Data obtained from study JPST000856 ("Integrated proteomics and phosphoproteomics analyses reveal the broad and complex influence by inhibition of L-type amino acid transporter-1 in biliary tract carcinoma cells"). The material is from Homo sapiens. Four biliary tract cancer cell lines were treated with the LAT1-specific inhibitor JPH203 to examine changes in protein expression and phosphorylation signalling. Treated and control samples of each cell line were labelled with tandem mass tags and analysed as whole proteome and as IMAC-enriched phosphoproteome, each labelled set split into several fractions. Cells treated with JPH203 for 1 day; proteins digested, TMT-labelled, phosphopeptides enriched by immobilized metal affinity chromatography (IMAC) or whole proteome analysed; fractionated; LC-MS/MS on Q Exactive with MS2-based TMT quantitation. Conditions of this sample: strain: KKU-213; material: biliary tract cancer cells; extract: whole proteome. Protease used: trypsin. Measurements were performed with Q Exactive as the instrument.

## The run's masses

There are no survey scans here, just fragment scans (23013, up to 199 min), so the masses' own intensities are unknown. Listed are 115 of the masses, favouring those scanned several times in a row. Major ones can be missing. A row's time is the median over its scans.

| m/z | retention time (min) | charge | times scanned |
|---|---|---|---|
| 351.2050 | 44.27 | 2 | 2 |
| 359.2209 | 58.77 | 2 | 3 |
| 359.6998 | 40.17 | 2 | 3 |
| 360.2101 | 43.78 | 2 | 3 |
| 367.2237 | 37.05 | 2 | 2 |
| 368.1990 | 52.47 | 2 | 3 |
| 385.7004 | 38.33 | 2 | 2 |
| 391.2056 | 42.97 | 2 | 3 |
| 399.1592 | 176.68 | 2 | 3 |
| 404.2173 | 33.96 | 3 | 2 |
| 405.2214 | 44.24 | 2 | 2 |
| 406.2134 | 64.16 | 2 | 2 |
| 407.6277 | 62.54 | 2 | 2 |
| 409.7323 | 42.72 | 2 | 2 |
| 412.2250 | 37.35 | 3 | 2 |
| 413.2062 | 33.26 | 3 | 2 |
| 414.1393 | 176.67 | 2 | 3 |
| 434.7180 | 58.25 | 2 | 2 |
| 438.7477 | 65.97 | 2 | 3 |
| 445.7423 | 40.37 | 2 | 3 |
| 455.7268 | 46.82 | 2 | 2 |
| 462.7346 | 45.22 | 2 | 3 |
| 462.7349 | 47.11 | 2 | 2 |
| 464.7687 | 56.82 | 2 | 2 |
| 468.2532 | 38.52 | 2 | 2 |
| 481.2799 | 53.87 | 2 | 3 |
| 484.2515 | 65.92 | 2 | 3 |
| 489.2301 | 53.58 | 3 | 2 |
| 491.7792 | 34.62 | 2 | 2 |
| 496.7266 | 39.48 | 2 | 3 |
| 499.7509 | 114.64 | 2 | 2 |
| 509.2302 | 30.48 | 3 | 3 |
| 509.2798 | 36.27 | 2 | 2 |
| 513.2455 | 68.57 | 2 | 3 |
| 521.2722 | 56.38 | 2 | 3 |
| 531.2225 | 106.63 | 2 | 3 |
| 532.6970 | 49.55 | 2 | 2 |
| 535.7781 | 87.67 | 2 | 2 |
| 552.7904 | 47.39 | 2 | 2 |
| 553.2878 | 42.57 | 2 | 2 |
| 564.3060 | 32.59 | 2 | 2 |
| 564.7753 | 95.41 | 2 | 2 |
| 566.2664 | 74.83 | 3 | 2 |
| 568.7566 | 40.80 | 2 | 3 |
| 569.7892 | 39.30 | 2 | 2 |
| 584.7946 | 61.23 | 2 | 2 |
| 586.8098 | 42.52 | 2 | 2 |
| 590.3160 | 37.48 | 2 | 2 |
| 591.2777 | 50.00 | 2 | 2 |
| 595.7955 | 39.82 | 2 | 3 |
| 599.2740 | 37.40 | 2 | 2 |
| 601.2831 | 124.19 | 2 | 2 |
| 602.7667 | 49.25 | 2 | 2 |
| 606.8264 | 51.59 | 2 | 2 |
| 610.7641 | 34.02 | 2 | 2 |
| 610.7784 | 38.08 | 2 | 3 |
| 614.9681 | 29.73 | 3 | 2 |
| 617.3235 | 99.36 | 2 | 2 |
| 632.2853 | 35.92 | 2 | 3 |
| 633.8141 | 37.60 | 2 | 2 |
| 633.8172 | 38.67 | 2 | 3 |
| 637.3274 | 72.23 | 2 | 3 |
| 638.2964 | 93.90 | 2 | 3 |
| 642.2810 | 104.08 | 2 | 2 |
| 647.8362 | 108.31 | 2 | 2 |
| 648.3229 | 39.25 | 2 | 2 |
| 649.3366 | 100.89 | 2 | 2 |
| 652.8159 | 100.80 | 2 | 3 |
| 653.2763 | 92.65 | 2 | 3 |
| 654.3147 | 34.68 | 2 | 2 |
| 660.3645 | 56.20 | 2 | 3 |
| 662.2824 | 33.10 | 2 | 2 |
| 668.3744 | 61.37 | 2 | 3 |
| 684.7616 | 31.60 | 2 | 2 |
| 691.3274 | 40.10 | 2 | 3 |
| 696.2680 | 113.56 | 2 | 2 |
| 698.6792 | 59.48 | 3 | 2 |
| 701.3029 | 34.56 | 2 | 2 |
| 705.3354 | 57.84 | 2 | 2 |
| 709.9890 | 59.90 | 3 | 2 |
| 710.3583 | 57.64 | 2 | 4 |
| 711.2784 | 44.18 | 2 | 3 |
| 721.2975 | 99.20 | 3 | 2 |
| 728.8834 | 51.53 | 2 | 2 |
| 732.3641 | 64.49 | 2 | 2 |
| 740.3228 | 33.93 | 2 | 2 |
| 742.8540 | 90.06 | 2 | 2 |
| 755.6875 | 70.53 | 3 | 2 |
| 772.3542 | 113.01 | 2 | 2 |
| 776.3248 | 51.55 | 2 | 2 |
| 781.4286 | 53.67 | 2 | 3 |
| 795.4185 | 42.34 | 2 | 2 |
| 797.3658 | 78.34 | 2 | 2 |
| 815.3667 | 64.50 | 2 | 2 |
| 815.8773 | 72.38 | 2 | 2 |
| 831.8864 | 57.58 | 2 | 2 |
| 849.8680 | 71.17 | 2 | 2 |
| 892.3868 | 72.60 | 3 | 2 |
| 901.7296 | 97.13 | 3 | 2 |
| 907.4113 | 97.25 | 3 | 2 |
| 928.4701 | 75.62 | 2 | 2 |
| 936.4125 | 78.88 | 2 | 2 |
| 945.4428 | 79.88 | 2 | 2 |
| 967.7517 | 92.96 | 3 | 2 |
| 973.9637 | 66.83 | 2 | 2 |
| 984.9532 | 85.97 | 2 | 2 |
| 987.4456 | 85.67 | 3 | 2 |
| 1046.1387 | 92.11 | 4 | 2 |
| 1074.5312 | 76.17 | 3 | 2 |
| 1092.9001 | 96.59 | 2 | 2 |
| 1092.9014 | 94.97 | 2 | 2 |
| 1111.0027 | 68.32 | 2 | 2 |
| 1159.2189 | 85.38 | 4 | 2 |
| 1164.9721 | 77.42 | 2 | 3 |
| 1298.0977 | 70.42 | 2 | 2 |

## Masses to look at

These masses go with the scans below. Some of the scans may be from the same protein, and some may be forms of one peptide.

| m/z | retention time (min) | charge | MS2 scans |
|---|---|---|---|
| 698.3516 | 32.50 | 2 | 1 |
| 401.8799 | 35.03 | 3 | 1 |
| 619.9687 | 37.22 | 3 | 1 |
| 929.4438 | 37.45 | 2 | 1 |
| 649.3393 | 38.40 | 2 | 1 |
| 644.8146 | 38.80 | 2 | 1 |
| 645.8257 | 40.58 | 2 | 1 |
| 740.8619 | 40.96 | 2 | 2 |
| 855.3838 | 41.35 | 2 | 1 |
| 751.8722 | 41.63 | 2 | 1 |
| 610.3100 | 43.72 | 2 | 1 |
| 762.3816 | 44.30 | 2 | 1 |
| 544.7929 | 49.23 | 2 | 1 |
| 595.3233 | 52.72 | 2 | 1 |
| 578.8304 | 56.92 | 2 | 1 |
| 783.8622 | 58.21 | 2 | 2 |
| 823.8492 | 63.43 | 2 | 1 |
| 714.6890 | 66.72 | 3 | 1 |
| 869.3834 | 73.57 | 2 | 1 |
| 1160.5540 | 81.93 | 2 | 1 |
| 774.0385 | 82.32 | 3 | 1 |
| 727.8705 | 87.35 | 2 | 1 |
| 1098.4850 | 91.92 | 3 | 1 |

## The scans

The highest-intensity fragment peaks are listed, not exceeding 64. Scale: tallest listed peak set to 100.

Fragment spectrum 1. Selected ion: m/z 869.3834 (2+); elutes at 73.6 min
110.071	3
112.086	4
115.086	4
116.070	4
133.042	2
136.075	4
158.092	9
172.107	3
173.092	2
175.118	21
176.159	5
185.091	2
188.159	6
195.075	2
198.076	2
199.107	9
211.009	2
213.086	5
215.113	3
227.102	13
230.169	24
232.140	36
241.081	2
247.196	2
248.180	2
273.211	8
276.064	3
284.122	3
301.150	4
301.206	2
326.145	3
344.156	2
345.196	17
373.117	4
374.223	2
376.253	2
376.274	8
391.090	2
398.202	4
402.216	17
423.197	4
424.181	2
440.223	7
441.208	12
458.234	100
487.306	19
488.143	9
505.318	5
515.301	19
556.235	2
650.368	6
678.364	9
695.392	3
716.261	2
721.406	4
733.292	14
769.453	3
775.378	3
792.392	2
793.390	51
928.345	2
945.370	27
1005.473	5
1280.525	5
Fragment annotation: 458.23 -> y4, 793.39 -> b5, 232.14 -> y2, 945.37 -> y8, 230.17 -> whole tag, 175.12 -> y1, 515.30 -> b3, 487.31 -> a3, 402.22 -> b2, 345.20 -> b1, 733.29 -> y6, 227.10 -> int. PE, 441.21 -> y4-NH3, 488.14 -> int. DPDC[Carbamidomethyl], 199.11 -> int. PE-CO, 158.09 -> y1-NH3, 678.36 -> b4, 440.22 -> y4-H2O, 650.37 -> a4, 213.09 -> int. DP, 1280.53 -> b9, 1005.47 -> b7, 112.09 -> imm(R-NH3), 136.08 -> imm(Y), 373.12 -> int. PDC[Carbamidomethyl], 215.11 -> y2-NH3, 284.12 -> int. PEG, 775.38 -> b5-H2O, 276.06 -> int. DC[Carbamidomethyl], 716.26 -> y6-NH3, 391.09 -> int. DC[Carbamidomethyl]D, 374.22 -> a2, 133.04 -> imm(C(cam)), 344.16 -> y3-NH3, 185.09 -> int. DP-CO, 556.24 -> y5-NH3, 928.35 -> y8-NH3
Call: [TMT6plex]-DGLYDPDC[Carbamidomethyl]DPEGR, 99%
From: Tumor-associated calcium signal transducer 2 (TACSTD2, P09758)

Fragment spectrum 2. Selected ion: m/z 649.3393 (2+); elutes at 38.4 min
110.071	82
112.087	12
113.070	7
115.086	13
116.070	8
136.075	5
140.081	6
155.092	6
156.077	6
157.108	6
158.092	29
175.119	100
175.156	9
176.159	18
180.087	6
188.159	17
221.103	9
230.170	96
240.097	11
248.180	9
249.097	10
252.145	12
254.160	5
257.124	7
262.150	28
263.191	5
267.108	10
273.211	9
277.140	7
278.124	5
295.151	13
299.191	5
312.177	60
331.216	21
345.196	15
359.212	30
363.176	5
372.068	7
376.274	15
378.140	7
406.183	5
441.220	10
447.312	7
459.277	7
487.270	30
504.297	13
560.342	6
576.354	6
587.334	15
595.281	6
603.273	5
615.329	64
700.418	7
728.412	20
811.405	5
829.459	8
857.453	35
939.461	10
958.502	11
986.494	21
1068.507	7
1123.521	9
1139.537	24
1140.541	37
Fragment annotation: 175.12 -> y1, 230.17 -> whole tag, 110.07 -> imm(H), 615.33 -> b3, 312.18 -> y2, 857.45 -> b5, 359.21 -> b1, 487.27 -> b2, 158.09 -> y1-NH3, 986.49 -> b6, 331.22 -> a1, 728.41 -> b4, 587.33 -> a3, 295.15 -> y2-NH3, 112.09 -> imm(R-NH3), 958.50 -> a6, 441.22 -> y3, 939.46 -> y7, 249.10 -> int. EH-H2O, 267.11 -> int. EH, 829.46 -> a5, 459.28 -> a2, 257.12 -> int. QQ, 700.42 -> a4, 157.11 -> y1-H2O, 811.41 -> y6
Call: [TMT6plex]-EQQIEEHR, 99%
From: Drebrin (DBN1, Q16643)

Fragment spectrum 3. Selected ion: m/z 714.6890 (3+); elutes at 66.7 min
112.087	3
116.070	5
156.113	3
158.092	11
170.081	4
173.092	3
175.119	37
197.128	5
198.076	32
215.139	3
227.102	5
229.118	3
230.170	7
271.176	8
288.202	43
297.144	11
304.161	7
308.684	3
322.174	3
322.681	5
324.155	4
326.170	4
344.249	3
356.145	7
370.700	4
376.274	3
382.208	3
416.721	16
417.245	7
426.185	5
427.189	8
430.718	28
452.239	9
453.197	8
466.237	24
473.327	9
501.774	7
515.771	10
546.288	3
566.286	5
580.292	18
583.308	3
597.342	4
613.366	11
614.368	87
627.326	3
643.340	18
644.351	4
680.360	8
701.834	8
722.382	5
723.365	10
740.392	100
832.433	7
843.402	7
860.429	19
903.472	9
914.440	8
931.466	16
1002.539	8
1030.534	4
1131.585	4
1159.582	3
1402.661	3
Fragment annotation: 740.39 -> y6, 288.20 -> y2, 175.12 -> y1, 430.72 -> b5^2, 466.24 -> b6^2, 860.43 -> b5, 643.34 -> y5, 580.29 -> b8^2, 931.47 -> b6, 158.09 -> y1-NH3, 515.77 -> b7^2, 723.37 -> y6-NH3, 903.47 -> a6, 914.44 -> b6-NH3, 701.83 -> b11^2, 1002.54 -> a7, 453.20 -> int. PPEE, 271.18 -> y2-NH3, 356.15 -> int. PEE, 843.40 -> b5-NH3, 832.43 -> a5, 417.25 -> y3, 230.17 -> whole tag, 227.10 -> int. PE, 322.68 -> b3^2, 722.38 -> y6-H2O, 1030.53 -> b7, 644.35 -> b3, 1131.59 -> a8, 370.70 -> y6^2, 324.16 -> int. PPE, 322.17 -> y5^2, 112.09 -> imm(R-NH3), 546.29 -> y4, 1402.66 -> b11, 229.12 -> int. VE, 1159.58 -> b8, 627.33 -> b3-NH3
Call: [TMT6plex]-REESEAVEAGDPPEELR, 99%
From: Tyrosine-protein phosphatase non-receptor type 23 (PTPN23, Q9H3S7)

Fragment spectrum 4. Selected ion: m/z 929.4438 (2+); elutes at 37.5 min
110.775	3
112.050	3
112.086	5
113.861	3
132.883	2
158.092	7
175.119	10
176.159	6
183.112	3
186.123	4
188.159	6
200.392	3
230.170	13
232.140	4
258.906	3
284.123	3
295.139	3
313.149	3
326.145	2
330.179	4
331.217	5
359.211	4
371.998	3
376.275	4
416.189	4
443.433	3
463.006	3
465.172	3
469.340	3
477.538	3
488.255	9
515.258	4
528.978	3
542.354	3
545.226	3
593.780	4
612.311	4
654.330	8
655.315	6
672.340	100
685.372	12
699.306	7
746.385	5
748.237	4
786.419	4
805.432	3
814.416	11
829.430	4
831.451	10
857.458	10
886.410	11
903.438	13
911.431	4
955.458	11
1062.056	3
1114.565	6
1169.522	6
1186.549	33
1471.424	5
Fragment annotation: 672.34 -> y6, 1186.55 -> b9, 230.17 -> whole tag, 903.44 -> b6, 955.46 -> y9, 886.41 -> b6-NH3, 175.12 -> y1, 488.26 -> b2, 654.33 -> y6-H2O, 158.09 -> y1-NH3, 1169.52 -> b9-NH3, 655.32 -> y6-NH3, 112.09 -> imm(R-NH3), 331.22 -> a1, 416.19 -> int. GSRD, 232.14 -> y2, 593.78 -> b9^2, 359.21 -> b1, 284.12 -> int. DPA, 295.14 -> int. PSQ-H2O, 313.15 -> int. PSQ
Call: [TMT6plex]-EEGSRDPADPSQQGR, 90%
From: Pleckstrin homology domain-containing family G member 3 (PLEKHG3, A1L390)

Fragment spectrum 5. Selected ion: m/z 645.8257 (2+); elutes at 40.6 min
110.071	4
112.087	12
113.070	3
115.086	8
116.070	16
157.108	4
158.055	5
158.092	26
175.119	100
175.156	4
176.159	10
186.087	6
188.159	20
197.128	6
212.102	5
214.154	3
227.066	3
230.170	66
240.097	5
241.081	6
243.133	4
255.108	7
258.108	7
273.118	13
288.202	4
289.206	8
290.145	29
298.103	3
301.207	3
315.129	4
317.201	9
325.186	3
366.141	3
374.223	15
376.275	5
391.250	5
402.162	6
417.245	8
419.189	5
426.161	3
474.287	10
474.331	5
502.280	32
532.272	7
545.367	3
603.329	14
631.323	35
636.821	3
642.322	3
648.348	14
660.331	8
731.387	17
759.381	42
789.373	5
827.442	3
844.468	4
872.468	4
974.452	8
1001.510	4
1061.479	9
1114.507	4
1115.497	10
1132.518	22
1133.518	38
Fragment annotation: 175.12 -> y1, 230.17 -> whole tag, 759.38 -> b5, 631.32 -> b4, 502.28 -> b3, 290.15 -> y2, 158.09 -> y1-NH3, 731.39 -> a5, 374.22 -> b2, 603.33 -> a4, 273.12 -> y2-NH3, 112.09 -> imm(R-NH3), 474.29 -> a3, 317.20 -> b1, 289.21 -> a1, 660.33 -> y5, 974.45 -> y8, 258.11 -> int. QE, 532.27 -> y4, 186.09 -> int. GQ, 402.16 -> y3-NH3, 789.37 -> y6, 419.19 -> y3, 240.10 -> int. QE-H2O, 157.11 -> y1-H2O, 872.47 -> b6, 315.13 -> int. GQE, 1001.51 -> b7, 844.47 -> a6, 243.13 -> int. IE, 636.82 -> parent-H2O^2, 642.32 -> y5-H2O
Call: [TMT6plex]-SGQEQIEDR, 99%
From: Huntingtin-interacting protein 1-related protein (HIP1R, O75146)

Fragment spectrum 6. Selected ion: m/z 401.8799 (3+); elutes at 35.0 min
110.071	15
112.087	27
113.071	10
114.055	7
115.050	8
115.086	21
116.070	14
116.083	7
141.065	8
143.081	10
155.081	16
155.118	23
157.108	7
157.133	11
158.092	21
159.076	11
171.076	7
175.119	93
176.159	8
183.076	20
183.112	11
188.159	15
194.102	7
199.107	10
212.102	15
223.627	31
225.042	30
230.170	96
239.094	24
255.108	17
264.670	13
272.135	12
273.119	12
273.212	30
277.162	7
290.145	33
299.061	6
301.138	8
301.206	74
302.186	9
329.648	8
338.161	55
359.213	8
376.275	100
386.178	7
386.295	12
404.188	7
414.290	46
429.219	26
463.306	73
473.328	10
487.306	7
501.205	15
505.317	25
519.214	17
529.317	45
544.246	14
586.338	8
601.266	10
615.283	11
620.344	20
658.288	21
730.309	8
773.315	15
Fragment annotation: 230.17 -> whole tag, 175.12 -> y1, 301.21 -> b1, 338.16 -> y6^2, 414.29 -> b2, 529.32 -> b3, 290.15 -> y2, 223.63 -> y3^2, 273.21 -> a1, 112.09 -> imm(R-NH3), 429.22 -> y3-NH3, 658.29 -> y6-NH3, 158.09 -> y1-NH3, 773.32 -> y7-NH3, 544.25 -> y4-NH3, 273.12 -> y2-NH3, 386.30 -> a2, 272.14 -> y2-H2O, 601.27 -> y5-NH3, 301.14 -> y5-NH3^2, 586.34 -> b4, 329.65 -> y6-NH3^2, 115.05 -> int. GG, 157.11 -> y1-H2O, 386.18 -> int. GGDR
Call: [TMT6plex]-ALDGGDRDR, 99%
From: Splicing factor, arginine/serine-rich 19 (SCAF1, Q9H7N4)

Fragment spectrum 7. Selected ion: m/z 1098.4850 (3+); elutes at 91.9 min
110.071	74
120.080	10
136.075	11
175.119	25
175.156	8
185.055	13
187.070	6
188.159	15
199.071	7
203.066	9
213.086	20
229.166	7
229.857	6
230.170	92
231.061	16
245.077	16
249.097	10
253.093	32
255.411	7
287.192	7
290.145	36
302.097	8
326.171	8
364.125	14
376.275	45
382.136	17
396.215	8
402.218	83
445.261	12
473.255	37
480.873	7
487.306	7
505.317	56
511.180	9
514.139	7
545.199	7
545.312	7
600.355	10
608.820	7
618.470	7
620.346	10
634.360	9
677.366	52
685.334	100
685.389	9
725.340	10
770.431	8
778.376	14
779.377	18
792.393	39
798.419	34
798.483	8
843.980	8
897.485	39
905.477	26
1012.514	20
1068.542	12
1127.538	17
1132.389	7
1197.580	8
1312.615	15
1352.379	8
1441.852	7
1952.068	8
Fragment annotation: 685.33 -> b5, 230.17 -> whole tag, 402.22 -> b2, 110.07 -> imm(H), 505.32 -> y2, 677.37 -> y4, 376.28 -> y1, 897.49 -> b7, 792.39 -> y5, 473.26 -> b3, 798.42 -> b6, 253.09 -> int. HD, 905.48 -> y6, 1012.51 -> b8, 213.09 -> int. PD, 1127.54 -> b9, 382.14 -> int. EHD, 231.06 -> int. DD, 245.08 -> int. ED, 1312.62 -> y9, 364.13 -> int. EHD-H2O, 445.26 -> a3, 1068.54 -> y7, 136.08 -> imm(Y), 620.35 -> y3, 725.34 -> y10^2, 511.18 -> int. EHDE, 203.07 -> int. DD-CO, 1197.58 -> y8, 326.17 -> int. PDL, 302.10 -> int. DGE, 545.20 -> int. HDEY, 487.31 -> y2-H2O, 287.19 -> b1, 187.07 -> int. DA
Call: [TMT6plex]-GDAPDLVDDGEDESAEHDEYIDGDEK[TMT6plex], 99%
From: Spliceosome-associated protein CWC27 homolog (CWC27, Q6UX04)

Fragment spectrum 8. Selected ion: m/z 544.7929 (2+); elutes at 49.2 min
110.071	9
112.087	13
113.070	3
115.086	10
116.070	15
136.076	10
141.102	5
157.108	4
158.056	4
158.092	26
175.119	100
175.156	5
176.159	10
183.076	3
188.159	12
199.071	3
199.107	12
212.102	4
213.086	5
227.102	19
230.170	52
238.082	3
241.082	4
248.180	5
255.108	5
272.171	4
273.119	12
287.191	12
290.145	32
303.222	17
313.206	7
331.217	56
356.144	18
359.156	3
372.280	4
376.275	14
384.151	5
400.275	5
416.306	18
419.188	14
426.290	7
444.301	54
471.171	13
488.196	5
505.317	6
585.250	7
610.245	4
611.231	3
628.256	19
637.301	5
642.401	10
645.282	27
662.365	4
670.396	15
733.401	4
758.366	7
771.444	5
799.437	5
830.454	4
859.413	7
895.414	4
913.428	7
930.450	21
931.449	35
Fragment annotation: 175.12 -> y1, 331.22 -> b1, 444.30 -> b2, 230.17 -> whole tag, 290.15 -> y2, 645.28 -> y5, 158.09 -> y1-NH3, 227.10 -> int. PE, 628.26 -> y5-NH3, 356.14 -> int. PEE, 416.31 -> a2, 303.22 -> a1, 670.40 -> b4, 419.19 -> y3, 112.09 -> imm(R-NH3), 471.17 -> int. PEED, 199.11 -> int. PE-CO, 273.12 -> y2-NH3, 642.40 -> a4, 426.29 -> b2-H2O, 758.37 -> y6, 799.44 -> b5, 771.44 -> a5, 157.11 -> y1-H2O
Call: [TMT6plex]-TIPEEDR, 95%
From: Importin-7 (IPO7, O95373)

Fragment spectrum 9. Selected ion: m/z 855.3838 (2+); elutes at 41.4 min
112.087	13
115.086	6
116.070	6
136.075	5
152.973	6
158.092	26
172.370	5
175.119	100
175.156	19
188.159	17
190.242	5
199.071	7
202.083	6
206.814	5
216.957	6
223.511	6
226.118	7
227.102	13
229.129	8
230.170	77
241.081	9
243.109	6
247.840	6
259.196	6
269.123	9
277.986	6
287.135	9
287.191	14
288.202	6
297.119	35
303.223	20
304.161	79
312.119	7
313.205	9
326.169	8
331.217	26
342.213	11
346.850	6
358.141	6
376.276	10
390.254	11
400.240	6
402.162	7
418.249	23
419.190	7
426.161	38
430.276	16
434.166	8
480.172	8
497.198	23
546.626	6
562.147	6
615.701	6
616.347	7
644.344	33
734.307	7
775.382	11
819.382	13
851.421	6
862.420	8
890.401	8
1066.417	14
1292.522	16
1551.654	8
Fragment annotation: 175.12 -> y1, 304.16 -> y2, 230.17 -> whole tag, 644.34 -> b4, 158.09 -> y1-NH3, 331.22 -> b1, 418.25 -> b2, 303.22 -> a1, 1292.52 -> y11, 1066.42 -> y9, 112.09 -> imm(R-NH3), 227.10 -> int. PE, 390.25 -> a2, 775.38 -> b5, 287.14 -> y2-NH3, 862.42 -> b6, 616.35 -> a4, 734.31 -> y6, 419.19 -> y3, 402.16 -> y3-NH3, 202.08 -> int. SN, 358.14 -> int. PEM, 400.24 -> b2-H2O
Call: [TMT6plex]-TSPEMSNSNNDER, 99%
From: Telomere-associated protein RIF1 (RIF1, Q5UIP0)

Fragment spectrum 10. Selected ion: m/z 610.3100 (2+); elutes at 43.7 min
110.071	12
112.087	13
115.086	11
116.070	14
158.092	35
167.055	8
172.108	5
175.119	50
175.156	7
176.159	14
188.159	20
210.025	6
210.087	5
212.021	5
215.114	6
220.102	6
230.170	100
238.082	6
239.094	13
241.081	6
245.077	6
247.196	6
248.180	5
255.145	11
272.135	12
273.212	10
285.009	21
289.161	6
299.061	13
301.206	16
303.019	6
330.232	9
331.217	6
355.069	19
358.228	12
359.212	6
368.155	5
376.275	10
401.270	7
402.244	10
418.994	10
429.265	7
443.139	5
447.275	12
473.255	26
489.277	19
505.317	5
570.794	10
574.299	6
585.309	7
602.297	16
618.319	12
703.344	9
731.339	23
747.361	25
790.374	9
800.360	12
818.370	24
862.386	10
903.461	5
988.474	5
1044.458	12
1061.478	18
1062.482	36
Fragment annotation: 230.17 -> whole tag, 175.12 -> y1, 158.09 -> y1-NH3, 473.26 -> b2, 747.36 -> y7, 818.37 -> b5, 731.34 -> b4, 489.28 -> y5, 602.30 -> b3, 112.09 -> imm(R-NH3), 358.23 -> b1, 800.36 -> b5-H2O, 272.14 -> y3-NH3, 618.32 -> y6, 402.24 -> y4, 862.39 -> y8, 703.34 -> a4, 790.37 -> a5, 330.23 -> a1, 289.16 -> y3, 574.30 -> a3, 215.11 -> y2-NH3, 988.47 -> b7
Call: [TMT6plex]-QDEESLGGR, 99%
From: Integrator complex subunit 2 (INTS2, Q9H0H0)

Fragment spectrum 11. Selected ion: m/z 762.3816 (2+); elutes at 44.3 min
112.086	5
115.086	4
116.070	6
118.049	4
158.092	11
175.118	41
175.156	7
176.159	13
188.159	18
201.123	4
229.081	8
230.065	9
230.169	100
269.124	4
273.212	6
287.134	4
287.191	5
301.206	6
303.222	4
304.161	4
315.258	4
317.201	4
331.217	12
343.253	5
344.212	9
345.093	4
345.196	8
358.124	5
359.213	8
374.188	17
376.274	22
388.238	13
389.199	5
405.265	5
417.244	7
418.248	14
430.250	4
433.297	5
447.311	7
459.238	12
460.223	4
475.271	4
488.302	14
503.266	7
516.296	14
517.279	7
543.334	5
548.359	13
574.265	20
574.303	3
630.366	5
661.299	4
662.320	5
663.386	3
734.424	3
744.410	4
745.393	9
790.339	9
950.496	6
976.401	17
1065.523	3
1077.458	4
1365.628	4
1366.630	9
Fragment annotation: 230.17 -> whole tag, 376.27 -> y1, 574.27 -> b3, 976.40 -> b7, 548.36 -> y3, 459.24 -> b2, 344.21 -> b1, 790.34 -> b5, 447.31 -> y2, 950.50 -> y7, 661.30 -> b4, 1077.46 -> b8, 734.42 -> y5, 663.39 -> y4, 1065.52 -> y8
Call: [TMT6plex]-NDDSEADTAK[TMT6plex], 99%
From: Telomere-associated protein RIF1 (RIF1, Q5UIP0)

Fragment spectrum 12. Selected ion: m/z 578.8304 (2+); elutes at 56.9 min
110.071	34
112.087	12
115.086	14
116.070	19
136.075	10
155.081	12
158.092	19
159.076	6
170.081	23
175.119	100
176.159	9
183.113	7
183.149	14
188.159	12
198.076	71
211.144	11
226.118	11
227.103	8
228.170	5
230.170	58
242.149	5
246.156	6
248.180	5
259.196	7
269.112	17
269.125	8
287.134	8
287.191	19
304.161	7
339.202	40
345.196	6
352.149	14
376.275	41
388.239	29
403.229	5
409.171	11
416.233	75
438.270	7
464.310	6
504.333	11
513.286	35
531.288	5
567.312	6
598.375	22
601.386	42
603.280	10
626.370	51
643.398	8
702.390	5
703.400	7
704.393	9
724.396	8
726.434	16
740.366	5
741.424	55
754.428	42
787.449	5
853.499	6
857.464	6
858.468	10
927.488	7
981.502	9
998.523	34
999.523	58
Fragment annotation: 175.12 -> y1, 416.23 -> b2, 230.17 -> whole tag, 741.42 -> y6, 626.37 -> b4, 754.43 -> b5, 339.20 -> int. PLQ, 513.29 -> b3, 388.24 -> a2, 598.38 -> a4, 158.09 -> y1-NH3, 287.19 -> b1, 726.43 -> a5, 112.09 -> imm(R-NH3), 287.13 -> y2-NH3, 724.40 -> y6-NH3, 438.27 -> int. PLQV, 304.16 -> y2, 259.20 -> a1, 853.50 -> b6, 567.31 -> int. PLQVE, 531.29 -> y4, 403.23 -> y3
Call: [TMT6plex]-GEPLQVER, 99%
From: Tumor-associated calcium signal transducer 2 (TACSTD2, P09758)

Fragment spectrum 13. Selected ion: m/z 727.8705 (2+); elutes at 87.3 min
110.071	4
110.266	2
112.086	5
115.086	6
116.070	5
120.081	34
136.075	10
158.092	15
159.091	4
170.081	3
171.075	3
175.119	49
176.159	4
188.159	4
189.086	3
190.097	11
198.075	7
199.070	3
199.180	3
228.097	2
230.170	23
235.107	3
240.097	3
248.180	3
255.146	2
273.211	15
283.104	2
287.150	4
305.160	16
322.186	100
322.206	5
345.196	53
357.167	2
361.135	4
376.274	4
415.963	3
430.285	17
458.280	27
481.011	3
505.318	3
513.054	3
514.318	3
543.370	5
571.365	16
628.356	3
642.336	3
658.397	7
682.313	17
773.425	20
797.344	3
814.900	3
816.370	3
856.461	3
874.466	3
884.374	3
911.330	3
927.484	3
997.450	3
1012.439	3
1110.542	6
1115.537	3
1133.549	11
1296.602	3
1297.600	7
Fragment annotation: 322.19 -> y2, 345.20 -> b1, 175.12 -> y1, 120.08 -> imm(F), 458.28 -> b2, 230.17 -> whole tag, 773.43 -> b5, 682.31 -> y6, 430.29 -> a2, 305.16 -> y2-NH3, 571.37 -> b3, 158.09 -> y1-NH3, 1133.55 -> b9, 658.40 -> b4, 1110.54 -> y10, 112.09 -> imm(R-NH3), 543.37 -> a3, 361.14 -> int. DTSG, 884.37 -> y8, 797.34 -> y7, 997.45 -> y9, 189.09 -> int. TS, 856.46 -> b6-H2O, 874.47 -> b6, 1115.54 -> b9-H2O, 171.08 -> int. TS-H2O
Call: [TMT6plex]-DIISDTSGDFR, 99%
From: Annexin A2 (ANXA2, P07355) (or a close relative)

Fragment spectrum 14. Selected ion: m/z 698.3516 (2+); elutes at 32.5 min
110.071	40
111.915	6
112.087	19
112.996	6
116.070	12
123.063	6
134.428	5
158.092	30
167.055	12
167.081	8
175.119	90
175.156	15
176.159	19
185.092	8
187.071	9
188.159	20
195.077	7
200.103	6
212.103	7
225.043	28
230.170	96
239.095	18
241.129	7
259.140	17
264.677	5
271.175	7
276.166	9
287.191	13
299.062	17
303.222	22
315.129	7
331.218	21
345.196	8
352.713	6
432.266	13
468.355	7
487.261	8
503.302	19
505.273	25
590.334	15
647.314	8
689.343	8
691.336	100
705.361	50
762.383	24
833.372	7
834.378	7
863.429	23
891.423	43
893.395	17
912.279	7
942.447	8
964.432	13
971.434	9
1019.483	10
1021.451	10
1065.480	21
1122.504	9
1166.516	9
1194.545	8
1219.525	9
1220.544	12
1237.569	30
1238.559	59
Fragment annotation: 691.34 -> y6, 230.17 -> whole tag, 175.12 -> y1, 705.36 -> b5, 891.42 -> b7, 158.09 -> y1-NH3, 505.27 -> y4, 762.38 -> b6, 863.43 -> a7, 303.22 -> a1, 331.22 -> b1, 1065.48 -> y10, 112.09 -> imm(R-NH3), 503.30 -> b3, 893.40 -> y8, 259.14 -> y2-NH3, 590.33 -> b4, 964.43 -> y9, 432.27 -> b2, 1019.48 -> b8, 276.17 -> y2, 187.07 -> int. GE, 689.34 -> parent-H2O^2, 487.26 -> y4-H2O, 315.13 -> int. GEQ
Call: [TMT6plex]-TTASDGEQTTR, 99%
From: Metallophosphoesterase 1 (MPPE1, Q53F39)

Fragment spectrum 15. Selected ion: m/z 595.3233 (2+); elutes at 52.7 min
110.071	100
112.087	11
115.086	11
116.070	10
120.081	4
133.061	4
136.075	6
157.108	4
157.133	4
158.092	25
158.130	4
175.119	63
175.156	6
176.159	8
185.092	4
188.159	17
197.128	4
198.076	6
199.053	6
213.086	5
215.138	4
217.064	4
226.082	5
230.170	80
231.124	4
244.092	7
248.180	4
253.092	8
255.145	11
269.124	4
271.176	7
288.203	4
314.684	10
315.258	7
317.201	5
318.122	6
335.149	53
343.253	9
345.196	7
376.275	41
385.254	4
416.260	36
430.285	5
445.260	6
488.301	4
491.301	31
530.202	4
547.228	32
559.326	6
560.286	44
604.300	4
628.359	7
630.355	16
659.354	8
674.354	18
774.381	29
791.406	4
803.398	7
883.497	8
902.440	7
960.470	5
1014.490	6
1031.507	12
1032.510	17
Fragment annotation: 230.17 -> whole tag, 175.12 -> y1, 560.29 -> b3, 416.26 -> y3, 774.38 -> b5, 158.09 -> y1-NH3, 630.36 -> y5, 112.09 -> imm(R-NH3), 659.35 -> b4, 902.44 -> b6, 271.18 -> y2-NH3, 445.26 -> b2, 317.20 -> b1, 157.11 -> y1-H2O, 288.20 -> y2
Call: [TMT6plex]-SQDVDQLR, 99%
From: Sister chromatid cohesion protein PDS5 homolog A (PDS5A, Q29RF7)

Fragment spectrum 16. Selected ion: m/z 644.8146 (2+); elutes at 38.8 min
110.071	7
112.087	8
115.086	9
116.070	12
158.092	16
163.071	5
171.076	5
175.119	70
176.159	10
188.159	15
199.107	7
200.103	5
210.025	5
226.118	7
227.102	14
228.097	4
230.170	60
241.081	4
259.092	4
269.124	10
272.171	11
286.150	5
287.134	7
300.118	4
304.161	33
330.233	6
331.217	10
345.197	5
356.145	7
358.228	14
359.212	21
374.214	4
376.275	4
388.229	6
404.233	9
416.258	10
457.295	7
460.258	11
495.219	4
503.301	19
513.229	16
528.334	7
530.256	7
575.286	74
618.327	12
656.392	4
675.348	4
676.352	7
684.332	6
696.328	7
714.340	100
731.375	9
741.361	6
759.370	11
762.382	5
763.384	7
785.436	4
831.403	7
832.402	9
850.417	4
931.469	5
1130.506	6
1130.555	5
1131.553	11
Fragment annotation: 714.34 -> y6, 575.29 -> b3, 175.12 -> y1, 230.17 -> whole tag, 304.16 -> y2, 359.21 -> b1, 158.09 -> y1-NH3, 513.23 -> y4-NH3, 227.10 -> int. PE, 759.37 -> b5, 460.26 -> b2, 331.22 -> a1, 731.38 -> a5, 112.09 -> imm(R-NH3), 356.15 -> int. PEE, 530.26 -> y4, 696.33 -> y6-H2O, 287.13 -> y2-NH3, 199.11 -> int. PE-CO, 741.36 -> b5-H2O, 286.15 -> y2-H2O, 241.08 -> int. EE-H2O, 300.12 -> int. DPS, 259.09 -> int. EE
Call: [TMT6plex]-ETDPSPEER, 99%
From: Band 4.1-like protein 1 (EPB41L1, Q9H4G0)

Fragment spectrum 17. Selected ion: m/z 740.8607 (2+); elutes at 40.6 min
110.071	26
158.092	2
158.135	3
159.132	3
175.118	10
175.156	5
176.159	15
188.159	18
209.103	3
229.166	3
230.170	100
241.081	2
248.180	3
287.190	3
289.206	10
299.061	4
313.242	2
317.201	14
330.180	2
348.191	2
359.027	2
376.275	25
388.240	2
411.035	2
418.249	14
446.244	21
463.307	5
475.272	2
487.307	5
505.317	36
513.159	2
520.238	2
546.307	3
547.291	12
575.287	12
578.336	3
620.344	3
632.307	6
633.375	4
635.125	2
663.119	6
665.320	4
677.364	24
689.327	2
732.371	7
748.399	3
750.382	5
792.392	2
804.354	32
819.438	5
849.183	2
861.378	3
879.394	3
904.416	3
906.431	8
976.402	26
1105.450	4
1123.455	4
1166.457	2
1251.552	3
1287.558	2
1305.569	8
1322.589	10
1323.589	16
Fragment annotation: 230.17 -> whole tag, 505.32 -> y2, 804.35 -> b6, 976.40 -> b8, 376.28 -> y1, 677.36 -> y4, 446.24 -> b2, 317.20 -> b1, 418.25 -> a2, 575.29 -> b3, 547.29 -> a3, 289.21 -> a1, 906.43 -> y7, 632.31 -> b4, 487.31 -> y2-H2O, 1105.45 -> b9, 620.34 -> y3, 861.38 -> b7, 792.39 -> y5, 689.33 -> b5
Call: [TMT6plex]-SEEGGDGDEK[TMT6plex], 99%
From: Plasma membrane calcium-transporting ATPase 1 (ATP2B1, P20020)

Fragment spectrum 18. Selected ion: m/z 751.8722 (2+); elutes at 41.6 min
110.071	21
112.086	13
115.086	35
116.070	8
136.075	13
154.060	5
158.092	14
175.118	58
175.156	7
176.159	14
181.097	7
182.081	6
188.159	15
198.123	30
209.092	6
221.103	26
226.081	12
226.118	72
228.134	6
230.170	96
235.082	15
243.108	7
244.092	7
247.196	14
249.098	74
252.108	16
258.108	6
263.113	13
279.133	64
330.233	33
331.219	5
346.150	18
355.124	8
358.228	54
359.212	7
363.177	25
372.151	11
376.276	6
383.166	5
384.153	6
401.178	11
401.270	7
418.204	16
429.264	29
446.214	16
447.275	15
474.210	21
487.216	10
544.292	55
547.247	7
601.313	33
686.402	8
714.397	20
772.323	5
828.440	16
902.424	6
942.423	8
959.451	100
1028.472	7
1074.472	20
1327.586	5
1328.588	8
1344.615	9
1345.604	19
Fragment annotation: 959.45 -> y8, 230.17 -> whole tag, 175.12 -> y1, 544.29 -> b3, 601.31 -> b4, 429.26 -> b2, 1074.47 -> y9, 158.09 -> y1-NH3, 112.09 -> imm(R-NH3), 401.18 -> y3-H2O, 942.42 -> y8-NH3, 401.27 -> a2, 902.42 -> y7
Call: [TMT6plex]-AQN[Deamidated]GRTPEDER, 30%; alternatively anything else, 70%
From: Cyclic AMP-dependent transcription factor ATF-3 (ATF3, P18847), if the peptide is right

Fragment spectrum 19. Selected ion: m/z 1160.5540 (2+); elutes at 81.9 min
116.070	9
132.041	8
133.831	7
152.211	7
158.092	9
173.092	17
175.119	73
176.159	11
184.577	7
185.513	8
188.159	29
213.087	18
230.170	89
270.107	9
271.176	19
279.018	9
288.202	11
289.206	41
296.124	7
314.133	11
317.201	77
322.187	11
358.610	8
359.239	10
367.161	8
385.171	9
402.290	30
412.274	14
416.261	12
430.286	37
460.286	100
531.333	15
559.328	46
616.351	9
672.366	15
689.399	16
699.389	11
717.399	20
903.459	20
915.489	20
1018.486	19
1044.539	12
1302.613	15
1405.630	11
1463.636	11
Fragment annotation: 460.29 -> y4, 230.17 -> whole tag, 317.20 -> b1, 175.12 -> y1, 559.33 -> b3, 289.21 -> a1, 430.29 -> b2, 402.29 -> a2, 903.46 -> b7, 717.40 -> b5, 915.49 -> y9, 271.18 -> y2-NH3, 1018.49 -> b8, 213.09 -> int. PD, 173.09 -> int. TA, 689.40 -> a5, 531.33 -> a3, 672.37 -> y6, 1302.61 -> y12, 412.27 -> b2-H2O, 1044.54 -> y10, 288.20 -> y2, 699.39 -> b5-H2O, 314.13 -> int. PDT, 359.24 -> y3, 385.17 -> int. PDTA, 158.09 -> y1-NH3, 616.35 -> b4, 296.12 -> int. PDT-H2O
Call: [TMT6plex]-SIEGTADDEEEGVSPDTAIR, 99%
From: Sister chromatid cohesion protein PDS5 homolog A (PDS5A, Q29RF7)

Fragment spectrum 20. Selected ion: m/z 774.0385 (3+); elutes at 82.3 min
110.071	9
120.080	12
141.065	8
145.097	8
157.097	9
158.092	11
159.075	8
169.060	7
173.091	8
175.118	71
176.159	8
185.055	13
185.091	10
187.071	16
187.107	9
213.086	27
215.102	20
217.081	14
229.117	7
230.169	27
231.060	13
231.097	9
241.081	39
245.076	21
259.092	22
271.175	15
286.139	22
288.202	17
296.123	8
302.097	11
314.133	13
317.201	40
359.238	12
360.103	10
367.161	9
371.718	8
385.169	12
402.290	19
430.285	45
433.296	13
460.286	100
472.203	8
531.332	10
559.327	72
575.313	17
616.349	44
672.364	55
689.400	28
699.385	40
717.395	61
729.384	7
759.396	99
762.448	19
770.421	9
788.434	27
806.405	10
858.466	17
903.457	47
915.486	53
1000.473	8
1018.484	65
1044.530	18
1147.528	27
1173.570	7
Same neutral mass as scan 19, at another charge and at about the same time. The peaks in common include scan 19's b8, y1, y2, y3, y4, y6, y9 and y10.
Fragment annotation: 460.29 -> y4, 759.40 -> y7, 559.33 -> b3, 175.12 -> y1, 1018.48 -> b8, 717.40 -> b5, 672.36 -> y6, 915.49 -> y9, 903.46 -> b7, 430.29 -> b2, 616.35 -> b4, 699.39 -> b5-H2O, 317.20 -> b1, 241.08 -> int. EE-H2O, 689.40 -> a5, 788.43 -> b6, 213.09 -> int. PD, 1147.53 -> b9, 230.17 -> whole tag, 259.09 -> int. EE, 286.14 -> int. EGV, 245.08 -> int. DE, 402.29 -> a2, 1044.53 -> y10, 575.31 -> y5, 858.47 -> y8, 288.20 -> y2, 187.07 -> int. EG, 271.18 -> y2-NH3, 217.08 -> int. DT, 231.06 -> int. DD, 314.13 -> int. PDT, 385.17 -> int. PDTA, 359.24 -> y3, 302.10 -> int. ADD, 158.09 -> y1-NH3, 185.09 -> int. SP, 360.10 -> int. DDE, 531.33 -> a3, 770.42 -> b6-H2O, 187.11 -> int. VS, 157.10 -> int. GV, 231.10 -> int. EE-CO, 1000.47 -> b8-H2O, 296.12 -> int. PDT-H2O, 145.10 -> int. TA-CO, 141.07 -> int. GT-H2O, 159.08 -> int. GT, 173.09 -> int. TA, 169.06 -> int. EG-H2O, 1173.57 -> y11
Call: [TMT6plex]-SIEGTADDEEEGVSPDTAIR, 99%
From: Sister chromatid cohesion protein PDS5 homolog A (PDS5A, Q29RF7)

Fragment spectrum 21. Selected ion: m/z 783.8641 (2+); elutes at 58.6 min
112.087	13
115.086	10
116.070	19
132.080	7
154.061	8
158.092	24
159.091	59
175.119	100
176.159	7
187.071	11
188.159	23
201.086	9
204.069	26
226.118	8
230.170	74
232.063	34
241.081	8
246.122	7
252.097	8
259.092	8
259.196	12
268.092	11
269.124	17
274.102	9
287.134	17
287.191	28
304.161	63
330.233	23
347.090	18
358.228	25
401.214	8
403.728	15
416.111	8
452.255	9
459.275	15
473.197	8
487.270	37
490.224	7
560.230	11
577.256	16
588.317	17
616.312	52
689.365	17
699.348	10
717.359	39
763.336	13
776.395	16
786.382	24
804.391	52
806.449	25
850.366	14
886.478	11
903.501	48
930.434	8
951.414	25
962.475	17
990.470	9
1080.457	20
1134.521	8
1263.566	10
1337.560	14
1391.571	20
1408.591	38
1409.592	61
Fragment annotation: 175.12 -> y1, 230.17 -> whole tag, 304.16 -> y2, 159.09 -> imm(W), 804.39 -> b6, 616.31 -> b4, 717.36 -> b5, 487.27 -> b3, 287.19 -> b1, 951.41 -> y8, 358.23 -> b2, 158.09 -> y1-NH3, 786.38 -> b6-H2O, 330.23 -> a2, 1080.46 -> y9, 962.48 -> a7, 689.37 -> a5, 287.13 -> y2-NH3, 588.32 -> a4, 776.40 -> a6, 577.26 -> y5, 459.28 -> a3, 850.37 -> y7, 112.09 -> imm(R-NH3), 763.34 -> y6, 259.20 -> a1, 187.07 -> int. GE, 560.23 -> y5-NH3, 1263.57 -> b10, 699.35 -> b5-H2O, 201.09 -> int. AE, 990.47 -> b7, 274.10 -> int. SGE, 1134.52 -> b9, 259.09 -> int. EE, 241.08 -> int. EE-H2O, 473.20 -> y4-NH3, 490.22 -> y4
Call: [TMT6plex]-GAEETSWSGEER, 99%
From: Splicing factor, arginine/serine-rich 19 (SCAF1, Q9H7N4)

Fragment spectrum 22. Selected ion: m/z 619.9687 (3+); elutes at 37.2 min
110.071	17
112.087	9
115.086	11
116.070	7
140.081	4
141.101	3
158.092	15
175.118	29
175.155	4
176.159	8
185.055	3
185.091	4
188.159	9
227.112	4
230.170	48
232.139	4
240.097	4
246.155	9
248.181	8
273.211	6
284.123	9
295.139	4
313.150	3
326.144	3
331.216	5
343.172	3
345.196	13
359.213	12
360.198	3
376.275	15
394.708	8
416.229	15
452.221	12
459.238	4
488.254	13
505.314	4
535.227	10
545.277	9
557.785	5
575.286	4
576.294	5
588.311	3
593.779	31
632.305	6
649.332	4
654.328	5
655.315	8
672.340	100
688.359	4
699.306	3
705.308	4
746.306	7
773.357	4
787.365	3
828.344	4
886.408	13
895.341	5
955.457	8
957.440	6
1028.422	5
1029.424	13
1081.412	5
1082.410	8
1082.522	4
Same neutral mass as scan 4, in a different charge state and at about the same time. Shared peaks include scan 4's b1, b2, b9^2, y1, y2, y6 and y9.
Fragment annotation: 672.34 -> y6, 230.17 -> whole tag, 593.78 -> b9^2, 175.12 -> y1, 158.09 -> y1-NH3, 886.41 -> b6-NH3, 488.25 -> b2, 452.22 -> b6^2, 359.21 -> b1, 284.12 -> int. DPA, 545.28 -> b3, 112.09 -> imm(R-NH3), 394.71 -> b5^2, 955.46 -> y9, 655.32 -> y6-NH3, 632.31 -> b4, 331.22 -> a1, 654.33 -> y6-H2O, 575.29 -> y5, 185.09 -> int. PS, 232.14 -> y2, 295.14 -> int. PSQ-H2O, 343.17 -> y3-NH3, 787.37 -> y7, 313.15 -> int. PSQ, 360.20 -> y3
Call: [TMT6plex]-EEGSRDPADPSQQGR, 99%
From: Pleckstrin homology domain-containing family G member 3 (PLEKHG3, A1L390)

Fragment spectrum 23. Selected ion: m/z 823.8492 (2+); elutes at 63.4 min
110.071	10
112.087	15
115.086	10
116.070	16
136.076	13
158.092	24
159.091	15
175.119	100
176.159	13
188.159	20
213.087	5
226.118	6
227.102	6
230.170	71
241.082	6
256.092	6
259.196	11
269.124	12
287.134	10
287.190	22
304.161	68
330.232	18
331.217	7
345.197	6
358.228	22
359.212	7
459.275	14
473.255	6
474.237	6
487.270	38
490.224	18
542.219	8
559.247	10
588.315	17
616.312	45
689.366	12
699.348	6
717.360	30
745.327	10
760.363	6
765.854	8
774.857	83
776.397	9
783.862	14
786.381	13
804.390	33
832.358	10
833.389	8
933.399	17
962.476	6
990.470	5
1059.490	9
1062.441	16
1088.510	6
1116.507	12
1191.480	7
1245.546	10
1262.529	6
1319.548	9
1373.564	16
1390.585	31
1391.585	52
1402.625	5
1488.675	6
Relative to scan 21, the neutral mass is about 79.97 Da heavier. Recurring here: scan 21's b3, b4, b5, b6, b7, y1, y2 and y4.
Fragment annotation: 175.12 -> y1, 774.86 -> parent-H3PO4^2, 230.17 -> whole tag, 304.16 -> y2, 616.31 -> b4, 487.27 -> b3, 804.39 -> b6, 717.36 -> b5, 158.09 -> y1-NH3, 287.19 -> b1, 358.23 -> b2, 490.22 -> y4, 330.23 -> a2, 933.40 -> y8-H3PO4, 588.32 -> a4, 1062.44 -> y9-H3PO4, 112.09 -> imm(R-NH3), 159.09 -> imm(W), 459.28 -> a3, 786.38 -> b6-H2O, 689.37 -> a5, 1116.51 -> b9-H3PO4, 259.20 -> a1, 287.13 -> y2-NH3, 1245.55 -> b10-H3PO4, 559.25 -> y5-H3PO4, 745.33 -> y6-H3PO4, 832.36 -> y7-H3PO4, 1059.49 -> b8-H3PO4, 776.40 -> a6, 1191.48 -> y10-H3PO4, 1262.53 -> y11-H3PO4, 699.35 -> b5-H2O, 962.48 -> a7, 990.47 -> b7
Call: [TMT6plex]-GAEETSWS[Phospho]GEER, 99%
From: Splicing factor, arginine/serine-rich 19 (SCAF1, Q9H7N4)

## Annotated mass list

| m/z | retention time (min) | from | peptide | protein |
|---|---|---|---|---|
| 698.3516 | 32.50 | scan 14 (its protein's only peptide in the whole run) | [TMT6plex]-TTASDGEQTTR | MPPE1 (rests on one peptide) |
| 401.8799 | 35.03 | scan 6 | [TMT6plex]-ALDGGDRDR | SCAF1 |
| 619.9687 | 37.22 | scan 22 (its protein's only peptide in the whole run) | [TMT6plex]-EEGSRDPADPSQQGR | PLEKHG3 (rests on one peptide) |
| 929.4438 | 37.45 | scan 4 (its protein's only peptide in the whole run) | [TMT6plex]-EEGSRDPADPSQQGR | PLEKHG3 (rests on one peptide) |
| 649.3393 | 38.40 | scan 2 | [TMT6plex]-EQQIEEHR | DBN1 |
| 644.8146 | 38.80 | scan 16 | [TMT6plex]-ETDPSPEER | EPB41L1 |
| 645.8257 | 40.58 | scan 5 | [TMT6plex]-SGQEQIEDR | HIP1R |
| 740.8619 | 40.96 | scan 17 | [TMT6plex]-SEEGGDGDEK[TMT6plex] | ATP2B1 |
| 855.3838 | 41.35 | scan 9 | [TMT6plex]-TSPEMSNSNNDER | RIF1 |
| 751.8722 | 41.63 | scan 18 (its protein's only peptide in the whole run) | [TMT6plex]-AQN[Deamidated]GRTPEDER (only a guess) | ATF3, if the peptide is right (rests on one peptide) |
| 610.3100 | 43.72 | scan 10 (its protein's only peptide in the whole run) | [TMT6plex]-QDEESLGGR | INTS2 (rests on one peptide) |
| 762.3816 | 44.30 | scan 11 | [TMT6plex]-NDDSEADTAK[TMT6plex] | RIF1 |
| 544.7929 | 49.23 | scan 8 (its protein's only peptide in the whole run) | [TMT6plex]-TIPEEDR | IPO7 (rests on one peptide) |
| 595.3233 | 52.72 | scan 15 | [TMT6plex]-SQDVDQLR | PDS5A |
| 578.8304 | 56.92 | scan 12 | [TMT6plex]-GEPLQVER | TACSTD2 |
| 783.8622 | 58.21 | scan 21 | [TMT6plex]-GAEETSWSGEER | SCAF1 |
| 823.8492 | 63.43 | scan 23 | [TMT6plex]-GAEETSWS[Phospho]GEER | SCAF1 |
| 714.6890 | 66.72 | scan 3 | [TMT6plex]-REESEAVEAGDPPEELR | PTPN23 |
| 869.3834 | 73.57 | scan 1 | [TMT6plex]-DGLYDPDC[Carbamidomethyl]DPEGR | TACSTD2 |
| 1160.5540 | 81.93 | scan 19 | [TMT6plex]-SIEGTADDEEEGVSPDTAIR | PDS5A |
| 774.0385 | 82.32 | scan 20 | [TMT6plex]-SIEGTADDEEEGVSPDTAIR | PDS5A |
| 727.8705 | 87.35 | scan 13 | [TMT6plex]-DIISDTSGDFR | ANXA2 (or a close relative) |
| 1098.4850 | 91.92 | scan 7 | [TMT6plex]-GDAPDLVDDGEDESAEHDEYIDGDEK[TMT6plex] | CWC27 |

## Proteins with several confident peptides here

- Scans 1 and 12: 2 peptides of Tumor-associated calcium signal transducer 2 (TACSTD2, P09758). These scans cover residues 101-113 and 248-255 of its 323 residues.
- Scans 6, 21 and 23: 2 peptides of Splicing factor, arginine/serine-rich 19 (SCAF1, Q9H7N4). These scans cover residues 772-780 and 958-969 of its 1312 residues.
- Scans 9 and 11: 2 peptides of Telomere-associated protein RIF1 (RIF1, Q5UIP0). These scans cover residues 1161-1173 and 1949-1958 of its 2472 residues.
- Scans 15, 19 and 20: 2 peptides of Sister chromatid cohesion protein PDS5 homolog A (PDS5A, Q29RF7). These scans cover residues 638-657 and 1018-1025 of its 1337 residues.